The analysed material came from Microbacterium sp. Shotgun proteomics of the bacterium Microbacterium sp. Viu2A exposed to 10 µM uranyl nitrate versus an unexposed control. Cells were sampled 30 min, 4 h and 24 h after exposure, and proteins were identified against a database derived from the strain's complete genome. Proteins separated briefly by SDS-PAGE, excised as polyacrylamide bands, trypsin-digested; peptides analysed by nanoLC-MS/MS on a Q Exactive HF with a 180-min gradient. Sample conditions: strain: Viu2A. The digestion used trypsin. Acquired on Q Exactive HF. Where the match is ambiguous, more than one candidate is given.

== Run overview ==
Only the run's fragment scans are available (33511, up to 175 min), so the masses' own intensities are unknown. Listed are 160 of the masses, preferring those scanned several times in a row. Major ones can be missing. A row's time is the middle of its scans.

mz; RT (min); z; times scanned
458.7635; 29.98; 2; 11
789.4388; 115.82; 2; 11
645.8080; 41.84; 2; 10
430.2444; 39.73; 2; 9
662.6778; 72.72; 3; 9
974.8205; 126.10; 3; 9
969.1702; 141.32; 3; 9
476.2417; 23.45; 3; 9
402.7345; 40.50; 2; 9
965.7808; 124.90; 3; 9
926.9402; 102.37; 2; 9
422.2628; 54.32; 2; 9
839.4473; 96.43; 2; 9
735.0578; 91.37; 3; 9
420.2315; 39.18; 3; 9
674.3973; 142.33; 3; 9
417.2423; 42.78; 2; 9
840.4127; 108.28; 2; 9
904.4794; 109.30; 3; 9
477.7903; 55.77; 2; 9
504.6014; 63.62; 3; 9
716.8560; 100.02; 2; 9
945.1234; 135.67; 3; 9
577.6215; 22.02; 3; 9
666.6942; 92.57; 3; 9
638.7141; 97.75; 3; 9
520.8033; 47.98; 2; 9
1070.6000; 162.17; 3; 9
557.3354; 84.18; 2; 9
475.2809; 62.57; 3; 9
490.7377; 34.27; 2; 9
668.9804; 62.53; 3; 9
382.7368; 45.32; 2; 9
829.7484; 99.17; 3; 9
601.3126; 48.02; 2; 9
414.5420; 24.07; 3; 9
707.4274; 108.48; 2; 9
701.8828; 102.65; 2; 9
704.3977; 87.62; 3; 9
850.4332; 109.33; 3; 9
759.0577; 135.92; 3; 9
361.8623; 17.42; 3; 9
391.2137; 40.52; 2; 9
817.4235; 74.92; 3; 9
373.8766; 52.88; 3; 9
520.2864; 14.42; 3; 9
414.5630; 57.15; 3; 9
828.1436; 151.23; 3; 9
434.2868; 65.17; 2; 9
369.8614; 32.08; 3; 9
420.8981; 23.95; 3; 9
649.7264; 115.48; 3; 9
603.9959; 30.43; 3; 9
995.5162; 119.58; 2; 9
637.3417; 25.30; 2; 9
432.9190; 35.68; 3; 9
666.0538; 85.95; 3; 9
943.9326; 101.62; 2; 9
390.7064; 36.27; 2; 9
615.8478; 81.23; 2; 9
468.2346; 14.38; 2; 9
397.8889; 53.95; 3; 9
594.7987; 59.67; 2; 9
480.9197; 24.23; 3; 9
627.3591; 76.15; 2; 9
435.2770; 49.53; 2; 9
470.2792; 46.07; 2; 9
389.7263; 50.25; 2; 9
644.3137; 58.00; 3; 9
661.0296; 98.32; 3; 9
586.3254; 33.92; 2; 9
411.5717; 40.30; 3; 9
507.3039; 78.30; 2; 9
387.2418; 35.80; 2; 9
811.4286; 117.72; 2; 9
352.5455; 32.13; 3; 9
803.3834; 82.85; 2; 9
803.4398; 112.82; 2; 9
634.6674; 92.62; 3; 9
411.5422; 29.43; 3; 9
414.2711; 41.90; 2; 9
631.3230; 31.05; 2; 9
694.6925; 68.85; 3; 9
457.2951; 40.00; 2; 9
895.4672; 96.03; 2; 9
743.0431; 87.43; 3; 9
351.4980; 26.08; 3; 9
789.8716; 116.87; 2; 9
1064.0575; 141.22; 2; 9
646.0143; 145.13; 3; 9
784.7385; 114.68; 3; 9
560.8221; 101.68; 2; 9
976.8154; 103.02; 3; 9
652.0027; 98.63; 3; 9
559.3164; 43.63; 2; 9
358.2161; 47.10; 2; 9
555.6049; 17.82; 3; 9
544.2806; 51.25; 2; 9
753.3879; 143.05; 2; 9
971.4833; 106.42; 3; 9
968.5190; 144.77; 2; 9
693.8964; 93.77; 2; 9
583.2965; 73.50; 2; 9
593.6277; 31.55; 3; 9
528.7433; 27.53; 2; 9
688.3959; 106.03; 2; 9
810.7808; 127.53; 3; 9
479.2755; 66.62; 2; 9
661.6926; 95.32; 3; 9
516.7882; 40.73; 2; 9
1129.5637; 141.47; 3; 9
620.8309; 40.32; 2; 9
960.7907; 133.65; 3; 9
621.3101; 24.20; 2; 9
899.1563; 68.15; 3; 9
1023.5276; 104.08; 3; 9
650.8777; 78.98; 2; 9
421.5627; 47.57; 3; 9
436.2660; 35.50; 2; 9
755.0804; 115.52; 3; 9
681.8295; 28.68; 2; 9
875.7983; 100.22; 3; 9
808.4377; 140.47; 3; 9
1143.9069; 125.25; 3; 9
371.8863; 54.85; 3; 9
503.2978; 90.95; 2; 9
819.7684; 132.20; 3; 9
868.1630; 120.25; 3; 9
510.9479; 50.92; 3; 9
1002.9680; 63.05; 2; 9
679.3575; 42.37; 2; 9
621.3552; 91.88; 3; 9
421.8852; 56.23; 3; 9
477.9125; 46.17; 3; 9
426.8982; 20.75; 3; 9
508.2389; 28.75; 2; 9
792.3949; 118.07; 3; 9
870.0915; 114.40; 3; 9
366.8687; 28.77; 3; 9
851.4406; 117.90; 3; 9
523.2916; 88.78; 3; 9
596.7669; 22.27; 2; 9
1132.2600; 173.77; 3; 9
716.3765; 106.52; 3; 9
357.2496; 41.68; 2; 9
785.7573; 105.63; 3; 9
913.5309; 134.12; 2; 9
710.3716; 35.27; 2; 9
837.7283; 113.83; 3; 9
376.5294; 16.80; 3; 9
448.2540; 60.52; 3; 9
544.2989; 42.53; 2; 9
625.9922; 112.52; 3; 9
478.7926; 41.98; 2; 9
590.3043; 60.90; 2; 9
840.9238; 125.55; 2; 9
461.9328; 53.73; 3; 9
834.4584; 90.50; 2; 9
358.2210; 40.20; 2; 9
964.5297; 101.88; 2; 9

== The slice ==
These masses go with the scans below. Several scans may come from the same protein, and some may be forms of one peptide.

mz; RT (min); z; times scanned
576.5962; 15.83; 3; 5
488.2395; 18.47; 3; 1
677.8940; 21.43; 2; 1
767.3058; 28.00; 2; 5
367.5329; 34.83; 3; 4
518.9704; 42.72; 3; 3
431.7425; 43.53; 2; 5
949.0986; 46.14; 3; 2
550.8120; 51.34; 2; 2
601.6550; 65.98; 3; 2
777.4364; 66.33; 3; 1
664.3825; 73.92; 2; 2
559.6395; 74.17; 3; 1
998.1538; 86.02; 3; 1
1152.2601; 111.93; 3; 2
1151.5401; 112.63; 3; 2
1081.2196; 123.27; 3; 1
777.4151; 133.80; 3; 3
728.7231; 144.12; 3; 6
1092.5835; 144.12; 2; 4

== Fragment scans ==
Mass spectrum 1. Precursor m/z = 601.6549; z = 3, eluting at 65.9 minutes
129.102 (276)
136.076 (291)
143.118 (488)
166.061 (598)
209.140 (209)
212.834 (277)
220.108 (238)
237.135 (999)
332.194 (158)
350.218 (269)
Best match: VHLYEAGVGREFLANK
Estimated confidence: tentative
Protein: Hemagglutinin (PWF71_10790, A0AAJ5SJY6, Microbacterium maritypicum), if the peptide is right
Peak assignments:
m/z 237.135: b2
m/z 136.076: immonium Y
m/z 129.102: y1-H2O
m/z 350.218: b3
m/z 209.140: a2
m/z 332.194: y3

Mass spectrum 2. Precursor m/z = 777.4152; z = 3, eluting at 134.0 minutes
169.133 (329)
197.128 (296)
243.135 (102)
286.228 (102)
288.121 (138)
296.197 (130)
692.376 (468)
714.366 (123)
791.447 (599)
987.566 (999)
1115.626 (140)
Best match: ASAELLELAESTGAPVVTTLMAR
Estimated confidence: tentative
Protein: Acetolactate synthase (PWF71_09400, A0AAJ5SGX7, Microbacterium maritypicum), if the peptide is right
Peak assignments:
m/z 987.566: y9
m/z 791.447: y7
m/z 692.376: y6
m/z 169.133: int PV-CO
m/z 197.128: int PV
m/z 1115.626: y11
m/z 288.121: int SAE
m/z 296.197: int PVV
m/z 714.366: b7
m/z 243.135: int EL

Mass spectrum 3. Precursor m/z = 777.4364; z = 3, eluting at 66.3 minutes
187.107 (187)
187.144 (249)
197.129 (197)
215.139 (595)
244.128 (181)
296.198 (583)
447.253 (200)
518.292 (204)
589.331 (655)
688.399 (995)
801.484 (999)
Best match: LTVSVDKVSGSAEQKIVAAGGSVK
Estimated confidence: good
Protein: 50S ribosomal protein L15 (rplO, A0ACD4B4E9, Microbacterium maritypicum)
Peak assignments:
m/z 801.484: y9
m/z 688.399: y8
m/z 589.331: y7
m/z 215.139: b2
m/z 296.198: b3-H2O
m/z 187.144: a2
m/z 518.292: y6
m/z 447.253: y5
m/z 197.129: b2-H2O
m/z 187.107: y4-NH3^2
m/z 244.128: int DK

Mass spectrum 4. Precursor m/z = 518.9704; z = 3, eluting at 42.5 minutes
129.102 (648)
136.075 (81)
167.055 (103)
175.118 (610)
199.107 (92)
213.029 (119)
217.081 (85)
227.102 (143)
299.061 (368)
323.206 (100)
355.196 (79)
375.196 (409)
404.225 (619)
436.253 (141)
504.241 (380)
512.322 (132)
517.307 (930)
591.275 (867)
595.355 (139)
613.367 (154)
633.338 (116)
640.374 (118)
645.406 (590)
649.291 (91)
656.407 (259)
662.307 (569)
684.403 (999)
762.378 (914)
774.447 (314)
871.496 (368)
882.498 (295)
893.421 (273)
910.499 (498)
Best match: LRLETAPEKLTQR
Estimated confidence: firm
Protein: Transcription termination factor Rho (rho, A0A4Y4B8I8, Microbacterium maritypicum)
Peak assignments:
m/z 684.403: b6
m/z 517.307: y4
m/z 404.225: y3
m/z 175.118: y1
m/z 645.406: y5
m/z 910.499: b8
m/z 871.496: y7
m/z 774.447: y6
m/z 882.498: a8
m/z 656.407: a6
m/z 613.367: b5
m/z 227.102: int PE
m/z 436.253: y7^2
m/z 595.355: b5-H2O
m/z 512.322: b4
m/z 323.206: y5^2
m/z 199.107: int PE-CO
m/z 355.196: int PEK
Probable second peptide in the scan: LARYEEMASEAER (3+, m/z 518.91): y3 375.196, y4 504.241, y5 591.275, b5 633.338, y6 662.307, b6 762.378, b7 893.421

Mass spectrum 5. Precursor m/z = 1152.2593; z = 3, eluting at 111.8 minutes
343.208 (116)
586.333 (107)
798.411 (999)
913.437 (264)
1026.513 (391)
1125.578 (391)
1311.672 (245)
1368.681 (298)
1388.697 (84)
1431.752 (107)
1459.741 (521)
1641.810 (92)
Best match: GRAPIGAFESLTSTAPGTVTATGWVLDPDTAAPAR
Estimated confidence: good
Protein: Hemagglutinin (PWF71_10790, A0AAJ5SJY6, Microbacterium maritypicum)
Peak assignments:
m/z 798.411: y8
m/z 1459.741: b15
m/z 1026.513: y10
m/z 1125.578: y11
m/z 1368.681: y13
m/z 913.437: y9
m/z 1311.672: y12
m/z 343.208: y3
m/z 1431.752: a15
m/z 586.333: y6
m/z 1641.810: y16
m/z 1388.697: b14

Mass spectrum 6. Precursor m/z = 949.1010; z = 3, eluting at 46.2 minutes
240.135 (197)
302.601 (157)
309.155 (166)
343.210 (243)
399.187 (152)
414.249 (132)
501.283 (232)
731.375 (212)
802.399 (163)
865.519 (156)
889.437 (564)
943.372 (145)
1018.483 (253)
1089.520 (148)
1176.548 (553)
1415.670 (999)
Best match: SETQNDQSAPTAEAPAASAESATESAPAR
Estimated confidence: good
Protein: Transcription termination factor Rho (rho, A0A4Y4B8I8, Microbacterium maritypicum)
Peak assignments:
m/z 1415.670: y15
m/z 889.437: y9
m/z 1176.548: y12
m/z 1018.483: y10
m/z 343.210: y3
m/z 501.283: y5
m/z 731.375: y7
m/z 240.135: int APA
m/z 802.399: y8
m/z 399.187: int PTAE
m/z 1089.520: y11
m/z 943.372: b9-H2O
m/z 414.249: y4

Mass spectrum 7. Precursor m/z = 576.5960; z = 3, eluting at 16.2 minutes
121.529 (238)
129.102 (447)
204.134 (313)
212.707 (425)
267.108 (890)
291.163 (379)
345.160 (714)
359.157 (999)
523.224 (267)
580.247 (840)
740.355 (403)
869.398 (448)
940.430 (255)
Best match: HEQGAGHAAEGYASASGK
Estimated confidence: firm
Protein: Acetolactate synthase (PWF71_09400, A0AAJ5SGX7, Microbacterium maritypicum)
Peak assignments:
m/z 359.157: b7^2
m/z 267.108: b2
m/z 580.247: b6
m/z 869.398: y9
m/z 129.102: y1-H2O
m/z 740.355: y8
m/z 291.163: y3
m/z 204.134: y2
m/z 523.224: b5
m/z 940.430: y10

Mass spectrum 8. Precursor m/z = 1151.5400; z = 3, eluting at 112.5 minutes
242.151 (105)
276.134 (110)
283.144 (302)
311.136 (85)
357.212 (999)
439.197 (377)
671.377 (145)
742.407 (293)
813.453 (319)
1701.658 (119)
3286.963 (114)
Best match: YFQLYDEAALAHDVSAESEEEELAAKGEPQL
Estimated confidence: tentative
Protein: Tryptophan synthase beta chain (trpB, A0AAJ5VEG7, Microbacterium maritypicum), if the peptide is right
Peak assignments:
m/z 357.212: y3
m/z 439.197: b3
m/z 813.453: y8
m/z 283.144: a2
m/z 742.407: y7
m/z 671.377: y6
m/z 276.134: int FQ
m/z 242.151: y2-H2O
m/z 311.136: b2

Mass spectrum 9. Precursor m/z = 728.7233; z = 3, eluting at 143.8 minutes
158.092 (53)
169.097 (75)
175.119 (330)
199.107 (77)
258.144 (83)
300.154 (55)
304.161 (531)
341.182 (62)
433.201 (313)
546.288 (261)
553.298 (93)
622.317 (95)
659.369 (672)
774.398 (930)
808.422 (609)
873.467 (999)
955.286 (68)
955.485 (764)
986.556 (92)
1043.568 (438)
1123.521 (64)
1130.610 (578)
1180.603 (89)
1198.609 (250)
Best match: TPTPGVSPAFVSGIVDLIEER
Estimated confidence: firm
Protein: Coproporphyrin III ferrochelatase (hemH, A0A4Y4B7T8, Microbacterium maritypicum)
Peak assignments:
m/z 873.467: y7
m/z 774.398: y6
m/z 955.485: b10
m/z 659.369: y5
m/z 808.422: b9
m/z 1130.610: y10
m/z 304.161: y2
m/z 1043.568: y9
m/z 175.119: y1
m/z 433.201: y3
m/z 546.288: y4
m/z 1198.609: b13
m/z 622.317: b7-H2O
m/z 553.298: b6
m/z 986.556: y8
m/z 1180.603: b13-H2O
m/z 258.144: int SGI
m/z 199.107: b2
m/z 169.097: int PA
m/z 341.182: int PGVS
m/z 300.154: b3
m/z 158.092: y1-NH3

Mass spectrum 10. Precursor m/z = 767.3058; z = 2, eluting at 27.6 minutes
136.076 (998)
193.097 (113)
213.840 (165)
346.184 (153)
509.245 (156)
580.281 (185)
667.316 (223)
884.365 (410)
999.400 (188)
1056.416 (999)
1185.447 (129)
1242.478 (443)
Best match: AGYGEGDGC[+57.0215]SAYGNR
Estimated confidence: firm
Protein: Hemagglutinin (PWF71_10790, A0AAJ5SJY6, Microbacterium maritypicum)
Peak assignments:
m/z 1056.416: y10
m/z 136.076: immonium Y
m/z 1242.478: y12
m/z 884.365: y8
m/z 667.316: y6
m/z 999.400: y9
m/z 580.281: y5
m/z 509.245: y4
m/z 346.184: y3
m/z 1185.447: y11

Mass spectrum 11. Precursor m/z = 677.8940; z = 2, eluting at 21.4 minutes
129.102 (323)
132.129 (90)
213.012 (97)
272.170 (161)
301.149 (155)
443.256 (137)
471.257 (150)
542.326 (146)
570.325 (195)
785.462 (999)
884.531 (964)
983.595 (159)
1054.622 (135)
Best match: KGDAVVGSIKQPR
Estimated confidence: good
Protein: Transcription termination factor Rho (rho, A0A4Y4B8I8, Microbacterium maritypicum)
Peak assignments:
m/z 785.462: y7
m/z 884.531: y8
m/z 570.325: b6
m/z 272.170: y2
m/z 983.595: y9
m/z 301.149: b3
m/z 471.257: b5
m/z 542.326: a6
m/z 1054.622: y10

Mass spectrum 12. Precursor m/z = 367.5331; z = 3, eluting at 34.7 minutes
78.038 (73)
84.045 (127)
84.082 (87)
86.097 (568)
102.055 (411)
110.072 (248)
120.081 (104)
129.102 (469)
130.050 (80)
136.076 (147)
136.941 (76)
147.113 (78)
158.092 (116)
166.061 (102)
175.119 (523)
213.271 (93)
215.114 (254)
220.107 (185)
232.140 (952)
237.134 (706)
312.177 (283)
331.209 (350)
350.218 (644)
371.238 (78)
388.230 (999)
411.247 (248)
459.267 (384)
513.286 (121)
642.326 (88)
Best match: VHLYEAGVGR
Estimated confidence: firm
Protein: Hemagglutinin (PWF71_10790, A0AAJ5SJY6, Microbacterium maritypicum)
Peak assignments:
m/z 388.230: y4
m/z 232.140: y2
m/z 237.134: b2
m/z 350.218: b3
m/z 86.097: immonium L/I
m/z 175.119: y1
m/z 102.055: immonium E
m/z 459.267: y5
m/z 331.209: y3
m/z 215.114: y2-NH3
m/z 110.072: immonium H
m/z 136.076: immonium Y
m/z 84.045: immonium E-H2O
m/z 513.286: b4
m/z 158.092: y1-NH3
m/z 642.326: b5

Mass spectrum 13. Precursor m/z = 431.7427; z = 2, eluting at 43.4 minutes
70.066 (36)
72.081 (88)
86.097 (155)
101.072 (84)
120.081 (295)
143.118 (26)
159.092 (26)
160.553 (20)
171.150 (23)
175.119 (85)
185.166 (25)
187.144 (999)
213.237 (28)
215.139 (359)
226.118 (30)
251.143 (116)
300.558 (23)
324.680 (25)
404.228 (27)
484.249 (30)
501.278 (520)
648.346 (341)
Best match: TLFPQTR
Estimated confidence: firm
Protein: EfeM/EfeO family lipoprotein (NMQ05_10435, A0ACD4B1M9, Microbacterium maritypicum)
Peak assignments:
m/z 187.144: a2
m/z 501.278: y4
m/z 215.139: b2
m/z 648.346: y5
m/z 120.081: immonium F
m/z 86.097: immonium L/I
m/z 251.143: y4^2
m/z 175.119: y1
m/z 101.072: immonium Q
m/z 70.066: immonium P
m/z 484.249: y4-NH3
m/z 226.118: int PQ
m/z 404.228: y3
m/z 324.680: y5^2

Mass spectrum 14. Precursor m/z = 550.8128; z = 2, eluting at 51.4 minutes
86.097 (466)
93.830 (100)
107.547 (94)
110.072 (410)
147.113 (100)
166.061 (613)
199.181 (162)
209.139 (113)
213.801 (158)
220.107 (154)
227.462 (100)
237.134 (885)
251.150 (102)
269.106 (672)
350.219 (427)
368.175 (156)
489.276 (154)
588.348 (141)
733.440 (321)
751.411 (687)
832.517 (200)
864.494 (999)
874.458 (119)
Best match: VHLYVGSIGR
Estimated confidence: good
Protein: Hemagglutinin (PWF71_10790, A0AAJ5SJY6, Microbacterium maritypicum)
Peak assignments:
m/z 864.494: y8
m/z 237.134: b2
m/z 751.411: y7
m/z 86.097: immonium L/I
m/z 350.219: b3
m/z 110.072: immonium H
m/z 489.276: y5
m/z 588.348: y6
m/z 209.139: a2
m/z 251.150: int HL

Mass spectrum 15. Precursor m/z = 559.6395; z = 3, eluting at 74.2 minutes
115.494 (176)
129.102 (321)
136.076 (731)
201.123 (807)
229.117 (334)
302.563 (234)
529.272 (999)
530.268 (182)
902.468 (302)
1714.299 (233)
Best match: VEFGKLTPLYPQER
Estimated confidence: tentative
Protein: Transcription termination factor Rho (rho, A0A4Y4B8I8, Microbacterium maritypicum), if the peptide is right
Peak assignments:
m/z 529.272: y4
m/z 201.123: a2
m/z 136.076: immonium Y
m/z 229.117: b2
m/z 902.468: y7

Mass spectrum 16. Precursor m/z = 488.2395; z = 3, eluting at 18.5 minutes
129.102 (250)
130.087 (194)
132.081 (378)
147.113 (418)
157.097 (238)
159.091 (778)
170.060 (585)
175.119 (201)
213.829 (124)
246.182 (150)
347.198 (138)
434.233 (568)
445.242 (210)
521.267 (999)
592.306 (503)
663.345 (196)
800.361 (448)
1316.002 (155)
Best match: WARQEEAASSATR
Estimated confidence: firm
Protein: DUF1844 domain-containing protein (MLI01_11500, A0A4Y4B391, Microbacterium maritypicum)
Peak assignments:
m/z 521.267: y5
m/z 159.091: immonium W
m/z 434.233: y4
m/z 592.306: y6
m/z 800.361: b6
m/z 175.119: y1
m/z 663.345: y7
m/z 347.198: y3

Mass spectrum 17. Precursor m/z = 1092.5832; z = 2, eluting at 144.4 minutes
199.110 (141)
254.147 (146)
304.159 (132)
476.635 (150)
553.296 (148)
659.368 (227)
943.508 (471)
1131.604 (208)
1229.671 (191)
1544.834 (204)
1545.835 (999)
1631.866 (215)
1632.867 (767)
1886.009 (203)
Same neutral mass as scan 9, at another charge. The peaks in common include scan 9's b2, b6, y2 and y5.
Best match: TPTPGVSPAFVSGIVDLIEER
Estimated confidence: good
Protein: Coproporphyrin III ferrochelatase (hemH, A0A4Y4B7T8, Microbacterium maritypicum)
Peak assignments:
m/z 659.368: y5
m/z 1631.866: y15
m/z 1544.834: y14
m/z 1229.671: y11
m/z 553.296: b6
m/z 254.147: int PGV
m/z 199.110: b2
m/z 304.159: y2

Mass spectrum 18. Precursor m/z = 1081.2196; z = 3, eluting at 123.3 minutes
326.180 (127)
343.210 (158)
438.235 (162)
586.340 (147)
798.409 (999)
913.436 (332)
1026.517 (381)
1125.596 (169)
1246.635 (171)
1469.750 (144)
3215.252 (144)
Relative to scan 5, the neutral mass is about 213.12 Da lighter. Shared peaks include that scan's y3, y6, y8, y9, y10 and y11. Moved by the same mass: that scan's b15 to 1246.635 (b13 here).
Best match: APIGAFESLTSTAPGTVTATGWVLDPDTAAPAR
Estimated confidence: good
Protein: Hemagglutinin (PWF71_10790, A0AAJ5SJY6, Microbacterium maritypicum)
Peak assignments:
m/z 798.409: y8
m/z 1026.517: y10
m/z 913.436: y9
m/z 1246.635: b13
m/z 1125.596: y11
m/z 343.210: y3
m/z 586.340: y6
m/z 1469.750: y14
m/z 326.180: y3-NH3

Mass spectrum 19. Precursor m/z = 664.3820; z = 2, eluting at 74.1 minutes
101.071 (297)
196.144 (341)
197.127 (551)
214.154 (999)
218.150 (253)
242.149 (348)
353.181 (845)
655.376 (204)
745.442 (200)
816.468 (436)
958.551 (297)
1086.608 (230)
Best match: QIQAAATLLAEAK
Estimated confidence: good
Protein: Acetolactate synthase (PWF71_09400, A0AAJ5SGX7, Microbacterium maritypicum)
Peak assignments:
m/z 214.154: a2
m/z 353.181: b3-NH3
m/z 242.149: b2
m/z 958.551: y10
m/z 101.071: a1
m/z 218.150: y2
m/z 1086.608: y11
m/z 655.376: prec-H2O^2
m/z 745.442: y7

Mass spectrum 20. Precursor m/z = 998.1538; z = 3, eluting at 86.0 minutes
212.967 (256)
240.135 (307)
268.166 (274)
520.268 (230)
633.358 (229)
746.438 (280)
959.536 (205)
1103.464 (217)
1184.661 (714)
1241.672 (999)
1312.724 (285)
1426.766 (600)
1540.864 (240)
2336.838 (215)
Best match: VPAAGSGDSTVC[+57.0215]VYAMNAGPGANVLLGC[+57.0215]KR
Estimated confidence: good
Protein: Hemagglutinin (PWF71_10790, A0AAJ5SJY6, Microbacterium maritypicum)
Peak assignments:
m/z 1241.672: y12
m/z 1184.661: y11
m/z 1426.766: y14
m/z 240.135: int PAA
m/z 1312.724: y13
m/z 746.438: y6
m/z 268.166: b3
m/z 520.268: y4
m/z 633.358: y5
m/z 959.536: y8

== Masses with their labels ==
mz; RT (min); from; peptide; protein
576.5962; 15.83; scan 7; HEQGAGHAAEGYASASGK; Acetolactate synthase (A0AAJ5SGX7)
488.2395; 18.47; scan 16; WARQEEAASSATR; DUF1844 domain-containing protein (A0A4Y4B391)
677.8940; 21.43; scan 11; KGDAVVGSIKQPR; rho
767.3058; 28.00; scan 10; AGYGEGDGC[+57.0215]SAYGNR; Hemagglutinin (A0AAJ5SJY6)
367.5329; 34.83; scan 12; VHLYEAGVGR; Hemagglutinin (A0AAJ5SJY6)
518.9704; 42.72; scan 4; LRLETAPEKLTQR; rho
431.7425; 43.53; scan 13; TLFPQTR; EfeM/EfeO family lipoprotein (A0ACD4B1M9)
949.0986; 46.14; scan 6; SETQNDQSAPTAEAPAASAESATESAPAR; rho
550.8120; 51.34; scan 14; VHLYVGSIGR; Hemagglutinin (A0AAJ5SJY6)
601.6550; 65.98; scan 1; VHLYEAGVGREFLANK (uncertain); Hemagglutinin (A0AAJ5SJY6), if the peptide is right
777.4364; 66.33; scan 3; LTVSVDKVSGSAEQKIVAAGGSVK; rplO
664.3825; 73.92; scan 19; QIQAAATLLAEAK; Acetolactate synthase (A0AAJ5SGX7)
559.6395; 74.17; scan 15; VEFGKLTPLYPQER (uncertain); rho, if the peptide is right
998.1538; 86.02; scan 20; VPAAGSGDSTVC[+57.0215]VYAMNAGPGANVLLGC[+57.0215]KR; Hemagglutinin (A0AAJ5SJY6)
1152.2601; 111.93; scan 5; GRAPIGAFESLTSTAPGTVTATGWVLDPDTAAPAR; Hemagglutinin (A0AAJ5SJY6)
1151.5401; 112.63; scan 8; YFQLYDEAALAHDVSAESEEEELAAKGEPQL (uncertain); trpB, if the peptide is right
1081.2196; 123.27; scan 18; APIGAFESLTSTAPGTVTATGWVLDPDTAAPAR; Hemagglutinin (A0AAJ5SJY6)
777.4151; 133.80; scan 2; ASAELLELAESTGAPVVTTLMAR (uncertain); Acetolactate synthase (A0AAJ5SGX7), if the peptide is right
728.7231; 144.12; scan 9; TPTPGVSPAFVSGIVDLIEER; hemH
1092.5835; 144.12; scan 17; TPTPGVSPAFVSGIVDLIEER; hemH

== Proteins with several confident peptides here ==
- Scans 4, 6 and 11: 3 peptides of Transcription termination factor Rho (rho, A0A4Y4B8I8, Microbacterium maritypicum). These scans cover residues 5-33, 292-304 and 349-361 of its 636 residues. Scan 15 may belong here too.
- Scans 5, 10, 12, 14, 18 and 20: 6 peptides of Hemagglutinin (PWF71_10790, A0AAJ5SJY6, Microbacterium maritypicum). These scans cover residues 257-271, 359-388, 504-548 and 649-658 of its 938 residues. Scan 1 may belong here too.
- Scans 7 and 19: 2 peptides of Acetolactate synthase (PWF71_09400, A0AAJ5SGX7, Microbacterium maritypicum). These scans cover residues 68-85 and 211-223 of its 600 residues. Scan 2 may belong here too.